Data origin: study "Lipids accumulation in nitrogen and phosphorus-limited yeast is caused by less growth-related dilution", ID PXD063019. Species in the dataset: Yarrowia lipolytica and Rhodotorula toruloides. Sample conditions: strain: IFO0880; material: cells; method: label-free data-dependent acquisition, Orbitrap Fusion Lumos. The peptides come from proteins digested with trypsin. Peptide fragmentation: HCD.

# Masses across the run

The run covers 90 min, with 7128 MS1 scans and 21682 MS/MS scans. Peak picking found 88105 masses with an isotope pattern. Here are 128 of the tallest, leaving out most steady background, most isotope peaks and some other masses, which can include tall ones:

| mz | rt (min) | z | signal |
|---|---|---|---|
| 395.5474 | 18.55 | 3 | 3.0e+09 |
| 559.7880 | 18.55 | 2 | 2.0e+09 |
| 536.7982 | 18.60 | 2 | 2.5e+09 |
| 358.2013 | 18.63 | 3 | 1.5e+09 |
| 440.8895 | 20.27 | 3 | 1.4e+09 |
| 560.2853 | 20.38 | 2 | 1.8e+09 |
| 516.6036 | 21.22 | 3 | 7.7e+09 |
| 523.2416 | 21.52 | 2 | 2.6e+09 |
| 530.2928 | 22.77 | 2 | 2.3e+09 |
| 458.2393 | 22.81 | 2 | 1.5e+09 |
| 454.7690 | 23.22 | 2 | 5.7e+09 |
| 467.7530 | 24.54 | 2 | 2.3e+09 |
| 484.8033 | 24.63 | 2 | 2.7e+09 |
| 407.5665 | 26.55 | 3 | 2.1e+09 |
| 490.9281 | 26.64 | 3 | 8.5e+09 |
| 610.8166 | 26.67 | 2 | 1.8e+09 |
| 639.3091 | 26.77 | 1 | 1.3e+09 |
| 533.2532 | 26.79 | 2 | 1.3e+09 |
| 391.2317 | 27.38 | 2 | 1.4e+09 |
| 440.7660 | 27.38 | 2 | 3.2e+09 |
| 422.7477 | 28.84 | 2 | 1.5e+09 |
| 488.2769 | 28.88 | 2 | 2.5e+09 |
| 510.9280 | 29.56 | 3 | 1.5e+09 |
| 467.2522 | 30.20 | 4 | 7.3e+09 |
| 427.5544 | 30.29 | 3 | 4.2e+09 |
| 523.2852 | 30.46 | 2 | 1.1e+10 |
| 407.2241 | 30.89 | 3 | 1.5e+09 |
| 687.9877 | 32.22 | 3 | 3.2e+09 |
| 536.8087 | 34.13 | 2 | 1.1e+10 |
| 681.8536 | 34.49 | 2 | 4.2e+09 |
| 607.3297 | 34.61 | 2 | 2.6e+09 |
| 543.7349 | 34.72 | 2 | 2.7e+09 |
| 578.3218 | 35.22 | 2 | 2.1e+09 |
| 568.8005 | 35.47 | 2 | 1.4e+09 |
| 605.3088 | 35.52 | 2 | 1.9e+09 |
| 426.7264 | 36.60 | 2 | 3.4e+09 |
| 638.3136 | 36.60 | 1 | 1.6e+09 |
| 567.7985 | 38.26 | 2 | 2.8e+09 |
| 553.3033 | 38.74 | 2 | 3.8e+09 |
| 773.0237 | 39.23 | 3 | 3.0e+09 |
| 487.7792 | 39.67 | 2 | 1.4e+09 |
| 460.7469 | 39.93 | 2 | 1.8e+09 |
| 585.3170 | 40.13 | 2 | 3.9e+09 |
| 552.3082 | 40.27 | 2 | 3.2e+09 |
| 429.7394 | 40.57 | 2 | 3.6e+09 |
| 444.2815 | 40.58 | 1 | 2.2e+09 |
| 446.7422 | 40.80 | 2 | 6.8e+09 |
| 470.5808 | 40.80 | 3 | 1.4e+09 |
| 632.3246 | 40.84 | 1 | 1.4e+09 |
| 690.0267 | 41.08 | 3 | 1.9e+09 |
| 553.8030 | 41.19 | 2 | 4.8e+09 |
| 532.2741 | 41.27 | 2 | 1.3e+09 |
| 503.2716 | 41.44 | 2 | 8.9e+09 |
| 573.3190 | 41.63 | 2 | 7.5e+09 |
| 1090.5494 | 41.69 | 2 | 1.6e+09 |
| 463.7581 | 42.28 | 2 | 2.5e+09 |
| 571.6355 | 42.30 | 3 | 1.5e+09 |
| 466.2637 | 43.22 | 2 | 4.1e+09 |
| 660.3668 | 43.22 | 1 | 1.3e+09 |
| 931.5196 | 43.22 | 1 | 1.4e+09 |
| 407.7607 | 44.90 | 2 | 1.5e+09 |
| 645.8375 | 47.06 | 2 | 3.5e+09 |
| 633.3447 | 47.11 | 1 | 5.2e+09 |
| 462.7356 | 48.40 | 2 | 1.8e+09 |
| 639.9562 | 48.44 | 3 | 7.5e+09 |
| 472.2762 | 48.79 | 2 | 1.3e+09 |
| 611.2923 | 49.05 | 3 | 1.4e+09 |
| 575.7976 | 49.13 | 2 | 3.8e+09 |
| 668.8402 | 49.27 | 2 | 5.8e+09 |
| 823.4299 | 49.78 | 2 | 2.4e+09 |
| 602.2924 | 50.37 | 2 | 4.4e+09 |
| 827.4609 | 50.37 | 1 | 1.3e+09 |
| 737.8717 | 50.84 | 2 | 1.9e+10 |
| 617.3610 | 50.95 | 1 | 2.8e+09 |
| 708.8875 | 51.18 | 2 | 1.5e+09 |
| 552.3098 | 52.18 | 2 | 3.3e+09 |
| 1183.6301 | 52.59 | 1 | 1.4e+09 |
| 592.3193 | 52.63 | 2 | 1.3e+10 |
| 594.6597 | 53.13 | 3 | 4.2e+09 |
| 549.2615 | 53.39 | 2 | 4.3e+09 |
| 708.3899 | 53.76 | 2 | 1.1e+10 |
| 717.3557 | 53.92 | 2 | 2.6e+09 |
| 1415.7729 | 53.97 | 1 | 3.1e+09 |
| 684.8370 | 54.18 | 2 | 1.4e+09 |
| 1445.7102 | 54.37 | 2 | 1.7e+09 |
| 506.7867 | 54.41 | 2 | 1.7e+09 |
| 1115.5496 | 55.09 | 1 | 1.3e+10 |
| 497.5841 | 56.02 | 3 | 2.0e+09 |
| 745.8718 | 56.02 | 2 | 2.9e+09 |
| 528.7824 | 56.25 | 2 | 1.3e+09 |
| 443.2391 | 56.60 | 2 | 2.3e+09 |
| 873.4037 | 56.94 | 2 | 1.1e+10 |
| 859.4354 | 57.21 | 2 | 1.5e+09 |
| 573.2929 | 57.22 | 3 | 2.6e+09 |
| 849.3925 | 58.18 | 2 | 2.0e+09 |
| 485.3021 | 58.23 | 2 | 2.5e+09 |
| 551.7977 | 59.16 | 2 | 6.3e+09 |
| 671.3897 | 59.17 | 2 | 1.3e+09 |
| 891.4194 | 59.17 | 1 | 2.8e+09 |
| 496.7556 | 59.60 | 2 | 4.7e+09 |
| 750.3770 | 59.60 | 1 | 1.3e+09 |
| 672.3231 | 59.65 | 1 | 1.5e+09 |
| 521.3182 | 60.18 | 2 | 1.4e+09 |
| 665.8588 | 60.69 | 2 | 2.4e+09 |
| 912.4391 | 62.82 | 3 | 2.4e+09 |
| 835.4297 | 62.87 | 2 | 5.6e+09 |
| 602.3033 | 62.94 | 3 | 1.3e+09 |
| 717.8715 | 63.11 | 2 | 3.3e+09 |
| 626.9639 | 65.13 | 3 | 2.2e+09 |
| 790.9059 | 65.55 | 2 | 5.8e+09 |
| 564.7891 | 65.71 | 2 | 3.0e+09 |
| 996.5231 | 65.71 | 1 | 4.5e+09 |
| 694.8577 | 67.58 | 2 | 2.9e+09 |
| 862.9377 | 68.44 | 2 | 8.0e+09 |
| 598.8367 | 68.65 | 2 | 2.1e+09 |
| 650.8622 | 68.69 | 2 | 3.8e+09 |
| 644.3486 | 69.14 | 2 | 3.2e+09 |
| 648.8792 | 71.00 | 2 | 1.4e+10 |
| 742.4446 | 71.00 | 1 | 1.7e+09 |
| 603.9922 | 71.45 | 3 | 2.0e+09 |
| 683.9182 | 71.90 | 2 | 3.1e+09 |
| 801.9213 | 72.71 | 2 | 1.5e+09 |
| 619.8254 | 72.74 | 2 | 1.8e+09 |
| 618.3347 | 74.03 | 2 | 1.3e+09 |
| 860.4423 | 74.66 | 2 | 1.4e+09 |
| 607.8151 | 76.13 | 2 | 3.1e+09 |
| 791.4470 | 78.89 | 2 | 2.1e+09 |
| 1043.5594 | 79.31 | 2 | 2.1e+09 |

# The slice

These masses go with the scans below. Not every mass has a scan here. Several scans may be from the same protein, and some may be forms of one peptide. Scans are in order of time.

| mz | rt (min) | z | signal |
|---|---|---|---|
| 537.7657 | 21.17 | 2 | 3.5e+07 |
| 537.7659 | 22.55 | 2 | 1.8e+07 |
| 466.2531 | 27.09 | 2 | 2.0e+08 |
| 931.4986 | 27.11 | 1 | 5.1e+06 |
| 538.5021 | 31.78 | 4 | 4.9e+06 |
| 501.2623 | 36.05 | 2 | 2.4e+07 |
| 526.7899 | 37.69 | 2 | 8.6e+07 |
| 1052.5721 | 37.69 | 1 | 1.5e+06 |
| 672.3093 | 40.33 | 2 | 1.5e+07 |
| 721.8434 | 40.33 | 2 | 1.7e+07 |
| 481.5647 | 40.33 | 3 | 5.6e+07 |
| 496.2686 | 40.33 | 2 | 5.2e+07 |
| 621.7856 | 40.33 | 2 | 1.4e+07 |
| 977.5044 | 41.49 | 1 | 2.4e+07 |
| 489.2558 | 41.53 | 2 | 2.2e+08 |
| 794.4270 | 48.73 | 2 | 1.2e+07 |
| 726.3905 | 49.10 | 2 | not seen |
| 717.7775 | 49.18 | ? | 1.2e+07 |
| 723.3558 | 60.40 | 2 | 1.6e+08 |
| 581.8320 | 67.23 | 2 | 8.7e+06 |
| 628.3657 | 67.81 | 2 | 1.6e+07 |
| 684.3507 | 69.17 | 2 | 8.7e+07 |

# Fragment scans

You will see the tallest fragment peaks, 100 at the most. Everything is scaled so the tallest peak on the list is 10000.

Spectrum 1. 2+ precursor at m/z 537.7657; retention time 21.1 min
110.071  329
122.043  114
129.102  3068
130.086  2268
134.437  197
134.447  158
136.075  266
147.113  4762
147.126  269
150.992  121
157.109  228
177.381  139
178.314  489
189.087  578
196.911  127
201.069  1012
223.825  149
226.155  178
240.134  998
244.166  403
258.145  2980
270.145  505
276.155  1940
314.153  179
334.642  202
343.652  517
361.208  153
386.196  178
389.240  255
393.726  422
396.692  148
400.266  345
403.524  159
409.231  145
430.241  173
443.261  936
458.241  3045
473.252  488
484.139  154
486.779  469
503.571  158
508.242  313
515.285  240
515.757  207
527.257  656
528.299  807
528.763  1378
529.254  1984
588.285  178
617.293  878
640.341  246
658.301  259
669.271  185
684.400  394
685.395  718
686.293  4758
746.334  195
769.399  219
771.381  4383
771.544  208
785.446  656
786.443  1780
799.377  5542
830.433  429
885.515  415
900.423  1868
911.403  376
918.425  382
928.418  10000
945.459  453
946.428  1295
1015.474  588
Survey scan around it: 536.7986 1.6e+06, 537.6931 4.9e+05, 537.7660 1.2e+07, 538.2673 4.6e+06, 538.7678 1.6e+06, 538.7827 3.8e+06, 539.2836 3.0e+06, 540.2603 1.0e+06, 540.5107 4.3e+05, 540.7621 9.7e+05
Peptide: RATEC[+125.0477]IEK, 99%
Marked peaks: y1 at 147.11, y2 at 276.16, y3 at 389.24, y4 at 617.29, y5 at 746.33, y7 at 918.43, b4 at 458.24, b5 at 686.29, b5^2 at 343.65, b6 at 799.38, b7 at 928.42, y1-H2O at 129.10, y1-NH3 at 130.09, y2-H2O at 258.15, b5-NH3 at 669.27, b5-H2O^2 at 334.64, a4 at 430.24, a5 at 658.30, a6 at 771.38, a7 at 900.42, prec-H2O^2 at 528.76, prec-NH3^2 at 529.25

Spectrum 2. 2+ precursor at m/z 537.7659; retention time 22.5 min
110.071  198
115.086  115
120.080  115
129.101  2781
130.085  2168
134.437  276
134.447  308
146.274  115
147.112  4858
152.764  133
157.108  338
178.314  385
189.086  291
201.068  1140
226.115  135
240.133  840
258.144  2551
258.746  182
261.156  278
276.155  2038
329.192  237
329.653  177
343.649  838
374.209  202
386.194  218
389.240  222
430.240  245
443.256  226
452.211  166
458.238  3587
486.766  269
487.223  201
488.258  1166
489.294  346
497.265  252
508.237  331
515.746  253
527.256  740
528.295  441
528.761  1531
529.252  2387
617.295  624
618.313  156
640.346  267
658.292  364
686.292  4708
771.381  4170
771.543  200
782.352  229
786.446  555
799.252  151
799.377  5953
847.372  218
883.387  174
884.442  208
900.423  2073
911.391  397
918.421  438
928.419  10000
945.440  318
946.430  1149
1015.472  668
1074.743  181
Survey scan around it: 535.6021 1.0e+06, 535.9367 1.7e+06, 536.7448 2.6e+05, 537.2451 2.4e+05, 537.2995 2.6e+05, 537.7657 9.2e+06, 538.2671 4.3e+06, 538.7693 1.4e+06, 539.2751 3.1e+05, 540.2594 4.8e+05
The same precursor as scan 1. Shared peaks include scan 1's b5^2, b6, b7, y1, y2, y3, y4 and y7.
Peptide: RATEC[+125.0477]IEK, 99%
Marked peaks: y1 at 147.11, y2 at 276.16, y3 at 389.24, y4 at 617.30, y7 at 918.42, b3 at 329.19, b4 at 458.24, b5 at 686.29, b5^2 at 343.65, b6 at 799.38, b7 at 928.42, y1-H2O at 129.10, y1-NH3 at 130.09, y2-H2O at 258.14, y7-H2O at 900.42, b6-NH3 at 782.35, b7-NH3 at 911.39, a4 at 430.24, a5 at 658.29, a6 at 771.38, prec-H2O^2 at 528.76, prec-NH3^2 at 529.25

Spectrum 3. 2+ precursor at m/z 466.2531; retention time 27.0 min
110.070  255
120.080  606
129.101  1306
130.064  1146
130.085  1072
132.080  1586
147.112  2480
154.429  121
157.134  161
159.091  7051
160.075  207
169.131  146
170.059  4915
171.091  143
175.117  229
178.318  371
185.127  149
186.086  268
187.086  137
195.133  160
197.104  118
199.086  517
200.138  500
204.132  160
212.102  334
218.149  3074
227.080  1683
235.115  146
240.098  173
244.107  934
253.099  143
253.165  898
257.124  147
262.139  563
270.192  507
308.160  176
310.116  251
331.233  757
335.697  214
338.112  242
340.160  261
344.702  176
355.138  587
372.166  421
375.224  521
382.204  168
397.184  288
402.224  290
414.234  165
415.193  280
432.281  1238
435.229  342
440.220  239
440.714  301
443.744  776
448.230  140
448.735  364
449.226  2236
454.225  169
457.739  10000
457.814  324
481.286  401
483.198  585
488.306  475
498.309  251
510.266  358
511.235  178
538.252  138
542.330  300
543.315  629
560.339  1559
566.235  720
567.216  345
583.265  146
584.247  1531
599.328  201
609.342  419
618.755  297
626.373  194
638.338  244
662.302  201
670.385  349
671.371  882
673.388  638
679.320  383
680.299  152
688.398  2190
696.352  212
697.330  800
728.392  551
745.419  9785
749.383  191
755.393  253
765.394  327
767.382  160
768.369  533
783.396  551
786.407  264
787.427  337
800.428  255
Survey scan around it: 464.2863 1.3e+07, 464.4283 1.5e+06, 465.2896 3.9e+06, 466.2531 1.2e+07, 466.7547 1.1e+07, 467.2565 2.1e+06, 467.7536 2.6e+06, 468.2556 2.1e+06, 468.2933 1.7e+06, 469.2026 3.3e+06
Peptide: WGQQTIAK, 99%
Marked peaks: y1 at 147.11, y2 at 218.15, y3 at 331.23, y4 at 432.28, y5 at 560.34, y6 at 688.40, y6^2 at 344.70, y7 at 745.42, b2 at 244.11, b3 at 372.17, y1-H2O at 129.10, y1-NH3 at 130.09, y2-H2O at 200.14, y5-H2O at 542.33, y5-NH3 at 543.32, y6-H2O at 670.39, y6-NH3 at 671.37, y6-H2O^2 at 335.70, y7-NH3 at 728.39, b3-NH3 at 355.14, b4-NH3 at 483.20, b5-H2O at 583.27, b5-NH3 at 584.25, b6-NH3 at 697.33, b7-H2O at 767.38, b7-NH3 at 768.37, prec-NH3^2 at 457.74, internal IA-CO at 157.13, internal IA at 185.13, internal GQ at 186.09, internal QQ at 257.12, internal QTIA at 414.23, internal GQQT at 415.19, imm W at 159.09

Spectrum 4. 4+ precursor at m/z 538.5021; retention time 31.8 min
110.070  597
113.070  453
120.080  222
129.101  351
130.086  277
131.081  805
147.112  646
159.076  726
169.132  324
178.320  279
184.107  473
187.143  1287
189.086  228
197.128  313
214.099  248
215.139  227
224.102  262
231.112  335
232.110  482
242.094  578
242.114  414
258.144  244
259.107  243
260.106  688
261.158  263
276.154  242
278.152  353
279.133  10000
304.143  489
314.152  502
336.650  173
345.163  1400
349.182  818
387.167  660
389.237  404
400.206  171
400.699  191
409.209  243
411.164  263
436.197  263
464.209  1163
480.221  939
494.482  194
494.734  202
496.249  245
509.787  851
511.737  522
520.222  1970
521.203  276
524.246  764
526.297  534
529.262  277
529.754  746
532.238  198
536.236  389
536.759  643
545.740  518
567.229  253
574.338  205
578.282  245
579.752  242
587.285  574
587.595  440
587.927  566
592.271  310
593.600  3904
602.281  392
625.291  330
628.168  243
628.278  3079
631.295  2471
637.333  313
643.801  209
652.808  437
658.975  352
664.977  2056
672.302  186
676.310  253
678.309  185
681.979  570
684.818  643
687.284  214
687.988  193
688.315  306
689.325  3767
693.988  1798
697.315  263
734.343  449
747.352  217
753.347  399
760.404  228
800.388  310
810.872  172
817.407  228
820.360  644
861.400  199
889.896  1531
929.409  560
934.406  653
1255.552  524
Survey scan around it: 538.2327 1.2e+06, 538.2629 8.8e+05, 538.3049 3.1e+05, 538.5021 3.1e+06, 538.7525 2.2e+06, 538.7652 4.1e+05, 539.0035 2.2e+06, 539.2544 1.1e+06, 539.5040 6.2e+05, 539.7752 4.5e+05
Peptide: none found

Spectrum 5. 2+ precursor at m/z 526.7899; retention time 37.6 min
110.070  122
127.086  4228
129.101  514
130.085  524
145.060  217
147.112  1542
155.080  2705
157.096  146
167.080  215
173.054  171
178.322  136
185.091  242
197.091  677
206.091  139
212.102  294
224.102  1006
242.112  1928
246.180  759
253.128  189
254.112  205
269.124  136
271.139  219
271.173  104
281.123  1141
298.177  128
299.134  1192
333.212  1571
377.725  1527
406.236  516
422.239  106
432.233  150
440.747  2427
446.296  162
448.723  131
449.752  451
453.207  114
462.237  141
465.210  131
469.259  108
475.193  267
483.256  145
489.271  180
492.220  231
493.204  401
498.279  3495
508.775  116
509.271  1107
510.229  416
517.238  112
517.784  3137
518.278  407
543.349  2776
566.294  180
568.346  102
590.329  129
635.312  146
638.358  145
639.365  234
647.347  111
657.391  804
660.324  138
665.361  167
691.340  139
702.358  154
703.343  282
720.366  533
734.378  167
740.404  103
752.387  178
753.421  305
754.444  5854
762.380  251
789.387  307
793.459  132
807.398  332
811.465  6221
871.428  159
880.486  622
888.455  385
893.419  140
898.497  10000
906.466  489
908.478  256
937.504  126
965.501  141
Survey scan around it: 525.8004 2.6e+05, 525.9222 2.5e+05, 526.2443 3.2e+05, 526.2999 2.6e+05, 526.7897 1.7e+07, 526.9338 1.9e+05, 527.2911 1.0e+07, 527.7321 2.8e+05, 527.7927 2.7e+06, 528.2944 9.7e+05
Peptide: GPSGPNPLSVK, 99%
Marked peaks: y1 at 147.11, y2 at 246.18, y3 at 333.21, y4 at 446.30, y5 at 543.35, y6 at 657.39, y7 at 754.44, y7^2 at 377.73, y8 at 811.47, y8^2 at 406.24, y9 at 898.50, y9^2 at 449.75, y10^2 at 498.28, b2 at 155.08, b3 at 242.11, b4 at 299.13, b6 at 510.23, b8 at 720.37, b9 at 807.40, b10 at 906.47, y1-H2O at 129.10, y1-NH3 at 130.09, y8-H2O at 793.46, y9-H2O at 880.49, y9-H2O^2 at 440.75, y10-H2O^2 at 489.27, b3-H2O at 224.10, b4-H2O at 281.12, b6-H2O at 492.22, b6-NH3 at 493.20, b8-H2O at 702.36, b8-NH3 at 703.34, b9-H2O at 789.39, b10-H2O at 888.46, a2 at 127.09, a4 at 271.14, prec-H2O^2 at 517.78, prec-NH3^2 at 518.28, internal SG at 145.06, internal PS-CO at 157.10, internal PS-H2O at 167.08, internal PS at 185.09, internal PN at 212.10, internal GPN at 269.12, internal PLS at 298.18, internal PNPL at 422.24, internal PSGPN at 453.21, internal PNPLS at 509.27

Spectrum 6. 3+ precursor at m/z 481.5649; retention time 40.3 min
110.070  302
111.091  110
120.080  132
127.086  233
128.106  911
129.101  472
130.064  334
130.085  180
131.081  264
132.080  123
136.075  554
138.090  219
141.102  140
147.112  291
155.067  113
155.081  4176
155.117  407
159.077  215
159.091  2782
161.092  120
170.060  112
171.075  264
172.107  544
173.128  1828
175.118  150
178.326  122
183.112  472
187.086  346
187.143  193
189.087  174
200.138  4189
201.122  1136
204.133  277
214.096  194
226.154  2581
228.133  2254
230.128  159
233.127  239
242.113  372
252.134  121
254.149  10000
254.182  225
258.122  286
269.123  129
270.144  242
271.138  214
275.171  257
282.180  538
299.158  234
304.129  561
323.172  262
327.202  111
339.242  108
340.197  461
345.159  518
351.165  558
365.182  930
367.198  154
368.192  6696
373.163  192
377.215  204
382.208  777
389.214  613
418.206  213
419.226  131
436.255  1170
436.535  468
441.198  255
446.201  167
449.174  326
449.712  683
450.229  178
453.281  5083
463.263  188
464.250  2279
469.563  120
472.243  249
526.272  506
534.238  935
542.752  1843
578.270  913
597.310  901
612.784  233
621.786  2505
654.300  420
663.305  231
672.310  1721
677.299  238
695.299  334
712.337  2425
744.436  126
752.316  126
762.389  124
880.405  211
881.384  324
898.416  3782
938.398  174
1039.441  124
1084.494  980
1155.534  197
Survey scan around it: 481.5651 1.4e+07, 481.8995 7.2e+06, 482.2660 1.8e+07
Peptide: VTSAWWDAHNAGK, 99%
Marked peaks: y1 at 147.11, y2 at 204.13, y3 at 275.17, y3^2 at 138.09, y4 at 389.21, y5 at 526.27, y6 at 597.31, y6^2 at 299.16, y7 at 712.34, y8 at 898.42, y8^2 at 449.71, y9 at 1084.49, y9^2 at 542.75, y10 at 1155.53, y10^2 at 578.27, y11^2 at 621.79, y12^2 at 672.31, b2 at 201.12, y1-H2O at 129.10, y1-NH3 at 130.09, y8-H2O at 880.41, y8-NH3 at 881.38, y8-NH3^2 at 441.20, y9-NH3^2 at 534.24, y11-H2O^2 at 612.78, y12-H2O^2 at 663.31, b2-H2O at 183.11, b3-H2O at 270.14, a2 at 173.13, internal TSAW at 446.20, imm H at 110.07, imm W at 159.09

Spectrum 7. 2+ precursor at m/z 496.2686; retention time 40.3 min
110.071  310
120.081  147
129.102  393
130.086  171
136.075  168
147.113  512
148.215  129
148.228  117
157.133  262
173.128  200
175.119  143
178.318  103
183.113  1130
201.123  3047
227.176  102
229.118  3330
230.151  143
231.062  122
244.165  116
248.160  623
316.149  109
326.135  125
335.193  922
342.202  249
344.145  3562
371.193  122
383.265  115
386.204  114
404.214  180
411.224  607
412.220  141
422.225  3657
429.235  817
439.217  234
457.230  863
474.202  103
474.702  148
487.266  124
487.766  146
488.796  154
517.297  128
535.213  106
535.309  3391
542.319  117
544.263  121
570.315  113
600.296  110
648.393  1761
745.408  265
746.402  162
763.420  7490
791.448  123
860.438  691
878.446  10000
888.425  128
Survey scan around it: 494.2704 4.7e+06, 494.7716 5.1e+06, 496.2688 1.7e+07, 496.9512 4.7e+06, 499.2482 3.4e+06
Peptide: IDDLISSTK, 99%
Marked peaks: y1 at 147.11, y2 at 248.16, y3 at 335.19, y4 at 422.23, y5 at 535.31, y6 at 648.39, y7 at 763.42, y8 at 878.45, b2 at 229.12, b3 at 344.15, b4 at 457.23, b5 at 570.32, y1-H2O at 129.10, y1-NH3 at 130.09, y2-H2O at 230.15, y4-H2O at 404.21, y5-H2O at 517.30, y7-H2O at 745.41, y8-H2O at 860.44, b3-H2O at 326.14, b4-H2O at 439.22, a2 at 201.12, a3 at 316.15, a4 at 429.24, a5 at 542.32, prec-H2O^2 at 487.27, internal LI at 227.18, internal DD at 231.06, internal DLI at 342.20, prec-H2O^2+i at 487.77

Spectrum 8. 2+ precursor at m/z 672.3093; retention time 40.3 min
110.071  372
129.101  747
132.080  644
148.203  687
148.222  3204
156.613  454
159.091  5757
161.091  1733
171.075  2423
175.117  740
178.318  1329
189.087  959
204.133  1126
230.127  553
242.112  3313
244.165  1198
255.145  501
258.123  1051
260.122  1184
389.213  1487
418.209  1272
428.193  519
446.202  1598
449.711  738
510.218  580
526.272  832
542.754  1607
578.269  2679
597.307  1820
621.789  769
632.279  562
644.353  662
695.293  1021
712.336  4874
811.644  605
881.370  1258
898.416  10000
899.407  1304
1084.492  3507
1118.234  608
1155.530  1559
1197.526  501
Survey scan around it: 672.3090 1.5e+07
Against scan 6, this peptide measures about 99.07 Da lighter. The two peak together, so the shorter may have broken off the longer in the ion source. Recurring here: that scan's y7, y8, y8^2, y9, y9^2, y10, y10^2 and y11^2.
Peptide: TSAWWDAHNAGK, 99%
Marked peaks: y2 at 204.13, y4 at 389.21, y5 at 526.27, y6 at 597.31, y7 at 712.34, y8 at 898.42, y8^2 at 449.71, y9 at 1084.49, y9^2 at 542.75, y10 at 1155.53, y10^2 at 578.27, y11^2 at 621.79, b2 at 189.09, b3 at 260.12, b4 at 446.20, b5 at 632.28, y1-H2O at 129.10, b2-H2O at 171.08, b3-H2O at 242.11, b4-H2O at 428.19, a2 at 161.09, a4 at 418.21, internal AW-CO at 230.13, internal AW at 258.12, imm H at 110.07, imm W at 159.09

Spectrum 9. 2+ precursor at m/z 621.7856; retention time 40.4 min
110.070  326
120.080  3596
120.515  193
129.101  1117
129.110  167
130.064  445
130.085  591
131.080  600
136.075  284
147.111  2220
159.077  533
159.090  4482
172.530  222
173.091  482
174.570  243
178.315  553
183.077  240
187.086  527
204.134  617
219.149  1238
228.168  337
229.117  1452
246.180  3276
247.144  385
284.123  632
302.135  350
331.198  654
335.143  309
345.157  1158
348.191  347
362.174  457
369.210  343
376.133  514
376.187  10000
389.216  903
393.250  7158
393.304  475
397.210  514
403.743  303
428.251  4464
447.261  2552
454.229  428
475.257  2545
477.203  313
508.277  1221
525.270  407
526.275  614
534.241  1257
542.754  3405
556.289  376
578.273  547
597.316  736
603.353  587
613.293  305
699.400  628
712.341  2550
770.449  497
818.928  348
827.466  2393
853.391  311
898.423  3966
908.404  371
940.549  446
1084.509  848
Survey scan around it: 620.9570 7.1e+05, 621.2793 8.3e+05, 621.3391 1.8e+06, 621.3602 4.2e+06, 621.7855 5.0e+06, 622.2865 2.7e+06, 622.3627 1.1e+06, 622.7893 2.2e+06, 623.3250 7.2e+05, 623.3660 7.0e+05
Compared with scan 8, the neutral mass is about 101.05 Da lighter. The two peak together, so the shorter may have broken off the longer in the ion source. Shared peaks include that scan's y4, y5, y6, y7, y8, y9, y9^2 and y10^2. Shifted by that mass: scan 8's b3 to 159.08 (b2 here), b4 to 345.16 (b3 here).
Peptide: SAWWDAHNAGK, 99%
Marked peaks: y1 at 147.11, y2 at 204.13, y4 at 389.22, y5 at 526.28, y6 at 597.32, y7 at 712.34, y8 at 898.42, y9 at 1084.51, y9^2 at 542.75, y10^2 at 578.27, b2 at 159.08, b3 at 345.16, y1-NH3 at 130.09, y9-NH3^2 at 534.24, a2 at 131.08, imm H at 110.07, imm W at 159.09

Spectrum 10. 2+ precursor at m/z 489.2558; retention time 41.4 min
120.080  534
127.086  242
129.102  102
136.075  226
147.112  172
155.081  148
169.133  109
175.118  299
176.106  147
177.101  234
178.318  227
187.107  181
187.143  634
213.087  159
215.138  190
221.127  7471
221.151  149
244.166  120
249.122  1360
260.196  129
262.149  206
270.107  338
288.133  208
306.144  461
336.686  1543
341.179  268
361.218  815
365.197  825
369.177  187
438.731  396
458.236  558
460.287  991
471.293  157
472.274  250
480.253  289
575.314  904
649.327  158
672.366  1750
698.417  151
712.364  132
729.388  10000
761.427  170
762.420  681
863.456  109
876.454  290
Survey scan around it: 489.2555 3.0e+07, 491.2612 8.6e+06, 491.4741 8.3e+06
Peptide: TFGPDVVSR, 99%
Marked peaks: y1 at 175.12, y2 at 262.15, y3 at 361.22, y4 at 460.29, y5 at 575.31, y6 at 672.37, y6^2 at 336.69, y7 at 729.39, y7^2 at 365.20, y8 at 876.45, y8^2 at 438.73, b2 at 249.12, b3 at 306.14, y7-NH3 at 712.36, b3-H2O at 288.13, a2 at 221.13, prec-H2O^2 at 480.25, internal GP-CO at 127.09, internal GP at 155.08, internal VS at 187.11, internal PD at 213.09, internal GPD at 270.11, internal GPDV at 369.18, imm F at 120.08

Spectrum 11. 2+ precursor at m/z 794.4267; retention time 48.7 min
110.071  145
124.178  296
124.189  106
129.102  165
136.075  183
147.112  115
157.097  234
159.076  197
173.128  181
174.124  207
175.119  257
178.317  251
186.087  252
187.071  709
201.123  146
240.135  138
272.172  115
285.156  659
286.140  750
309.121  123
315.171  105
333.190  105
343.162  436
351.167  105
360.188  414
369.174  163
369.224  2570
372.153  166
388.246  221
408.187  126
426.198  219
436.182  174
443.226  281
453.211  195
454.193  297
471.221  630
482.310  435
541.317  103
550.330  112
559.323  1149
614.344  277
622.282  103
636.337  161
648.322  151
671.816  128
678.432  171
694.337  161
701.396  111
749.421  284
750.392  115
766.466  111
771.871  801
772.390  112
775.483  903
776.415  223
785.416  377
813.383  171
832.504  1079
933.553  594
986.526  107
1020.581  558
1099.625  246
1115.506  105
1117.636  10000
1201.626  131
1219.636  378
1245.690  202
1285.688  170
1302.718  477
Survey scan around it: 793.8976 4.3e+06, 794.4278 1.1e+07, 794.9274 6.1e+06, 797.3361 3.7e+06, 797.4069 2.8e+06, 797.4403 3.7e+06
Peptide: GEVGQPSTGPPVLPPR, 99%
Marked peaks: y1 at 175.12, y2 at 272.17, y3 at 369.22, y4 at 482.31, y6 at 678.43, y7 at 775.48, y8 at 832.50, y9 at 933.55, y10 at 1020.58, y11 at 1117.64, y11^2 at 559.32, y12 at 1245.69, y13 at 1302.72, y14^2 at 701.40, b2 at 187.07, b3 at 286.14, b4 at 343.16, b5 at 471.22, b13 at 1219.64, y11-H2O at 1099.63, y12-H2O^2 at 614.34, y13-NH3 at 1285.69, b5-H2O at 453.21, b5-NH3 at 454.19, b13-H2O at 1201.63, a2 at 159.08, a5 at 443.23, internal VG-CO at 129.10, internal VG at 157.10, internal GQ at 186.09, internal VGQ at 285.16

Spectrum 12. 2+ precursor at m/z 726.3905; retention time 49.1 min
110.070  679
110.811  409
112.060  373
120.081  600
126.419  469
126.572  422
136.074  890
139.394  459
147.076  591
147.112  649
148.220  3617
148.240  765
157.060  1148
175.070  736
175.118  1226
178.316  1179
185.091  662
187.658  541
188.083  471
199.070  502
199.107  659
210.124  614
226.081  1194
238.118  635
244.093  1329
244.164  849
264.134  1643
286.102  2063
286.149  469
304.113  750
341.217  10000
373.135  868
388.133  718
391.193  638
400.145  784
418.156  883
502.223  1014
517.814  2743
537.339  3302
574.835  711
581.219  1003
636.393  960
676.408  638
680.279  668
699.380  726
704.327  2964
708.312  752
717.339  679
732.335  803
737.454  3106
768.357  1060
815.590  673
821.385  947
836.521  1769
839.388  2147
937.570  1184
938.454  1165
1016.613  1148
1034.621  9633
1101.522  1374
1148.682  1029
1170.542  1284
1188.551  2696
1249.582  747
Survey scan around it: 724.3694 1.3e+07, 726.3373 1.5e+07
Peptide: SSENPTVTVPVPPK, 99%
Marked peaks: y1 at 147.11, y2 at 244.16, y3 at 341.22, y5 at 537.34, y7 at 737.45, y8 at 836.52, y9 at 937.57, y10 at 1034.62, y10^2 at 517.81, y11^2 at 574.84, b2 at 175.07, b3 at 304.11, b4 at 418.16, y10-H2O at 1016.61, b2-H2O at 157.06, b3-H2O at 286.10, b4-H2O at 400.15, a2 at 147.08, internal PT at 199.11, internal EN-H2O at 226.08, internal EN at 244.09

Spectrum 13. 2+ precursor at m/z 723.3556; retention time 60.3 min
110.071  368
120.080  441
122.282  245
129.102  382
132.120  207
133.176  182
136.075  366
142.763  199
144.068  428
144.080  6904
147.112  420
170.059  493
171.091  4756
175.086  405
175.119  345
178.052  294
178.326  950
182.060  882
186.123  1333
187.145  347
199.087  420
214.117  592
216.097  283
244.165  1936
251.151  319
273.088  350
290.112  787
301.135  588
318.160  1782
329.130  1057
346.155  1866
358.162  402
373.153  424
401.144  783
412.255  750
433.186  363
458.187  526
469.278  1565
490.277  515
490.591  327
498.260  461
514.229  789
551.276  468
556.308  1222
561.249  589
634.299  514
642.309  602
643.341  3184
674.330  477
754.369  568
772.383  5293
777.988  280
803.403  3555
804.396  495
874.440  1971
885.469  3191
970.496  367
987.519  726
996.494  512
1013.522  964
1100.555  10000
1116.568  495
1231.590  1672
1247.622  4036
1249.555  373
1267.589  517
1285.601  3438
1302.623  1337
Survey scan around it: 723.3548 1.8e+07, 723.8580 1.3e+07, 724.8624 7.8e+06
Peptide: NVDELAPTDFAPR at M+1, 99%
Marked peaks: y1 at 175.12, y4 at 490.28, y7 at 803.40, y8 at 874.44, y9 at 987.52, y10 at 1116.57, y11 at 1231.59, b2 at 214.12, b4 at 458.19, b6 at 642.31, y9-NH3 at 970.50, a2 at 186.12, imm F at 120.08

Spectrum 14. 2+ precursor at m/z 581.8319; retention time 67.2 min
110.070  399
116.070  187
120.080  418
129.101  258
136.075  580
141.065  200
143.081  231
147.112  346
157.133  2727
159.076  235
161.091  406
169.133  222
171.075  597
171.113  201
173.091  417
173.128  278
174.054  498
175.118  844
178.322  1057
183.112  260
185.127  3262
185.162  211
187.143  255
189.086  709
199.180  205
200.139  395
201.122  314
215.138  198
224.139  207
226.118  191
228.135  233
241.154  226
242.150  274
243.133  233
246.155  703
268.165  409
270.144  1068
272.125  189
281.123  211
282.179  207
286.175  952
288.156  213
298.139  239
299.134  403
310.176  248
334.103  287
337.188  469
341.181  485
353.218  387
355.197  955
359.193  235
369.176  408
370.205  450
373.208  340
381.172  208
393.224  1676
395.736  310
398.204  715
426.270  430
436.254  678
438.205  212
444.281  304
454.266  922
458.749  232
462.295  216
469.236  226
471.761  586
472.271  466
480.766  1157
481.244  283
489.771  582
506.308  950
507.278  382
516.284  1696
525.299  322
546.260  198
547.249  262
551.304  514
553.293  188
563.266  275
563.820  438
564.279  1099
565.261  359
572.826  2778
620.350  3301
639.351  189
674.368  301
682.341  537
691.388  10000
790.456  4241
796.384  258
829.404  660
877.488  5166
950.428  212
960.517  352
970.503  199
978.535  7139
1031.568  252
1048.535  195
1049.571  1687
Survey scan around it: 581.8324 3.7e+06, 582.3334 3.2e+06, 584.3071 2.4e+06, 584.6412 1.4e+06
Peptide: LATSVANLFAR, 99%
Marked peaks: y1 at 175.12, y2 at 246.16, y3 at 393.22, y4 at 506.31, y5 at 620.35, y6 at 691.39, y7 at 790.46, y7^2 at 395.74, y8 at 877.49, y9 at 978.54, y9^2 at 489.77, y10 at 1049.57, b2 at 185.13, b3 at 286.18, b4 at 373.21, b5 at 472.27, y9-H2O at 960.52, y9-H2O^2 at 480.77, y10-H2O at 1031.57, y10-H2O^2 at 516.28, b3-H2O at 268.17, b4-H2O at 355.20, b5-H2O at 454.27, b7-H2O at 639.35, a2 at 157.13, a5 at 444.28, prec-H2O^2 at 572.83, internal TS-CO at 161.09, internal TS-H2O at 171.08, internal VA at 171.11, internal AT at 173.09, internal TS at 189.09, internal NL-CO at 200.14, internal NL at 228.14, internal TSV-H2O at 270.14, internal TSV at 288.16, internal ATSV at 359.19, imm F at 120.08

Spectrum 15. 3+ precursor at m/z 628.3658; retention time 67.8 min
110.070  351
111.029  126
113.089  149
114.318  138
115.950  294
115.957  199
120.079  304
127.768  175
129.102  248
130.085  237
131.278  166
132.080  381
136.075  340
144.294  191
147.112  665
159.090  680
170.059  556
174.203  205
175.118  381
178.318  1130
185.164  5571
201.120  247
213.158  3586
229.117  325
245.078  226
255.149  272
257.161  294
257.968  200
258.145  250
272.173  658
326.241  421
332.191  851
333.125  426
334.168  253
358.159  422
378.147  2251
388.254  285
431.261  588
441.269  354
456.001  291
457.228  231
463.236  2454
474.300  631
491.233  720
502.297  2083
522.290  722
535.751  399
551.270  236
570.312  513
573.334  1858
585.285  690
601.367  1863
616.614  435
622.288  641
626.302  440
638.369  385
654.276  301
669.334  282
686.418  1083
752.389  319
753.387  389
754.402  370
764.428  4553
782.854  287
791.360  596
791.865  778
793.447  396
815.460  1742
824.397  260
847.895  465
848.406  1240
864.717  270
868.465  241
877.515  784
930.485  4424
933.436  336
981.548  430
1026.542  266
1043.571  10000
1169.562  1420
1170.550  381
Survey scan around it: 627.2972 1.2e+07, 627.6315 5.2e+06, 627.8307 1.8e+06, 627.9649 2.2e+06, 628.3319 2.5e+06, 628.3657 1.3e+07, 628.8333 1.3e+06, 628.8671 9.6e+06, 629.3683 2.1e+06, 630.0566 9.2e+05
Peptide: no confident match

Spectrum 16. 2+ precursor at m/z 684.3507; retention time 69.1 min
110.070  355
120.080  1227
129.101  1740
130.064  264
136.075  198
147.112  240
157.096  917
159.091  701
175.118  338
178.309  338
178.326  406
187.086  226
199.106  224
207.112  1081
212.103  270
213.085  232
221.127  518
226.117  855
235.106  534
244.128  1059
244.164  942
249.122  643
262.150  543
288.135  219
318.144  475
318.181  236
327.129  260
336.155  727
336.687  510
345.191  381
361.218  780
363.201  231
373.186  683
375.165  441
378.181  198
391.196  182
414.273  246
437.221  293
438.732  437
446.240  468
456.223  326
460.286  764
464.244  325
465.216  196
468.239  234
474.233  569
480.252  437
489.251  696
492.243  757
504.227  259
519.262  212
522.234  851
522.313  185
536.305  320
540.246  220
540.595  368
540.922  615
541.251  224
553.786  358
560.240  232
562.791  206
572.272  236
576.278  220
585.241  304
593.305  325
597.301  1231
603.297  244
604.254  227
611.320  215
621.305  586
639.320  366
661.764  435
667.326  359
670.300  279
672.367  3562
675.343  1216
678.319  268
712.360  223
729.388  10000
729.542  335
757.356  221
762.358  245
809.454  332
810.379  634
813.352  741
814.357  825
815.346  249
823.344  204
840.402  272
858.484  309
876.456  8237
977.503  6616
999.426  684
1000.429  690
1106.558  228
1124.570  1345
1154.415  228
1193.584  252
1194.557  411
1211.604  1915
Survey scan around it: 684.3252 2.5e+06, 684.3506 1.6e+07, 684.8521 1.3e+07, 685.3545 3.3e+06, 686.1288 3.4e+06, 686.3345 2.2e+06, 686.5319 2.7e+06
Compared with scan 10, this peptide measures about 390.19 Da heavier. Shared peaks include scan 10's y2, y3, y4, y6, y6^2, y7, y8 and y8^2.
Peptide: GVSFTFGPDVVSR, 99%
Marked peaks: y1 at 175.12, y2 at 262.15, y3 at 361.22, y4 at 460.29, y6 at 672.37, y6^2 at 336.69, y7 at 729.39, y8 at 876.46, y8^2 at 438.73, y9 at 977.50, y9^2 at 489.25, y10 at 1124.57, y10^2 at 562.79, y11 at 1211.60, b2 at 157.10, b3 at 244.13, b4 at 391.20, b5 at 492.24, b11 at 1106.56, b12 at 1193.58, y7-NH3 at 712.36, y9-H2O^2 at 480.25, y10-H2O^2 at 553.79, y11-H2O^2 at 597.30, b3-H2O at 226.12, b4-H2O at 373.19, b5-H2O at 474.23, b6-H2O at 621.31, b7-H2O at 678.32, a2 at 129.10, a4 at 363.20, prec-H2O^2 at 675.34, internal SF-CO at 207.11, internal PD at 213.09, internal FT-CO at 221.13, internal SF at 235.11, internal FT at 249.12, internal SFT-H2O at 318.14, internal SFT at 336.16, imm F at 120.08

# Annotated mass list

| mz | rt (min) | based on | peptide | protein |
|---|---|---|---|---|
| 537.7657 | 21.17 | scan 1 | RATEC[+125.0477]IEK | Hsp90 chaperone protein kinase-targeting subunit (A0A0K3CMR0) |
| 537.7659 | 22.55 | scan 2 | RATEC[+125.0477]IEK | Hsp90 chaperone protein kinase-targeting subunit (A0A0K3CMR0) |
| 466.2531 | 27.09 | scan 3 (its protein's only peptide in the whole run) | WGQQTIAK | Acyl-protein thioesterase 1 (A0A0K3CQV7) (rests on one peptide) |
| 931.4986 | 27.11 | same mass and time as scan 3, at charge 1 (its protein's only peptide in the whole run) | WGQQTIAK | Acyl-protein thioesterase 1 (A0A0K3CQV7) (rests on one peptide) |
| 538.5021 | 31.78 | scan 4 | unknown | - |
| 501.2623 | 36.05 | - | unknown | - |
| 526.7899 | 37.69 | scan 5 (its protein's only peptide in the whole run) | GPSGPNPLSVK | U three protein 23 (A0A061B584) (rests on one peptide) |
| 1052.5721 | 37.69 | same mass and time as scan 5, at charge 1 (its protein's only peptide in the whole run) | GPSGPNPLSVK | U three protein 23 (A0A061B584) (rests on one peptide) |
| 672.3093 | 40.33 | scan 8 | TSAWWDAHNAGK | Complex III subunit 9 (A0A061B7D1) |
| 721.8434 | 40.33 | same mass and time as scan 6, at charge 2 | VTSAWWDAHNAGK | Complex III subunit 9 (A0A061B7D1) |
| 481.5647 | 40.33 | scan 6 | VTSAWWDAHNAGK | Complex III subunit 9 (A0A061B7D1) |
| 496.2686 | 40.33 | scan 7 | IDDLISSTK | Hsp90 chaperone protein kinase-targeting subunit (A0A0K3CMR0) |
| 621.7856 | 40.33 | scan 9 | SAWWDAHNAGK | Complex III subunit 9 (A0A061B7D1) |
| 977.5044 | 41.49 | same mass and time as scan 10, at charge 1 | TFGPDVVSR | Serine/threonine-protein phosphatase (A0A061BFT5) |
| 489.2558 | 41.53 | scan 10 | TFGPDVVSR | Serine/threonine-protein phosphatase (A0A061BFT5) |
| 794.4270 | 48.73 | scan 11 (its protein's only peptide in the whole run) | GEVGQPSTGPPVLPPR | BY PROTMAP: gi|342320347|gb|EGU12288.1| putative Hydrolase, TatD family protein [Rhodotorula glutinis ATCC 204091] (A0A0K3CRB0) (rests on one peptide) |
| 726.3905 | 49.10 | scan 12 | SSENPTVTVPVPPK | Hsp90 chaperone protein kinase-targeting subunit (A0A0K3CMR0) |
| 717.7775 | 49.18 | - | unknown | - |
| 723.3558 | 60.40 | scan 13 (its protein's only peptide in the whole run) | NVDELAPTDFAPR at M+1 | TNase-like domain-containing protein (A0A2S9ZZB8) (rests on one peptide) |
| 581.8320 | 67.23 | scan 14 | LATSVANLFAR | Complex III subunit 9 (A0A061B7D1) |
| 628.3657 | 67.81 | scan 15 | unknown | - |
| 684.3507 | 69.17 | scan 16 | GVSFTFGPDVVSR | Serine/threonine-protein phosphatase (A0A061BFT5) |

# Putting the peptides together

- Scans 1, 2, 7 and 12: 3 peptides of Hsp90 chaperone protein kinase-targeting subunit (FGENESH: predicted gene_12.284, A0A0K3CMR0). These scans cover residues 67-75, 304-311 and 488-501 of its 523 residues.
- Scans 6, 8, 9 and 14: 4 peptides of Complex III subunit 9 (RHTO0S_07e04324g, A0A061B7D1). These scans cover residues 3-13 and 35-47 of its 61 residues.
- Scans 10 and 16: 2 peptides of Serine/threonine-protein phosphatase (AAT19DRAFT_11453, A0A061BFT5). These scans cover residues 223-235 of its 328 residues.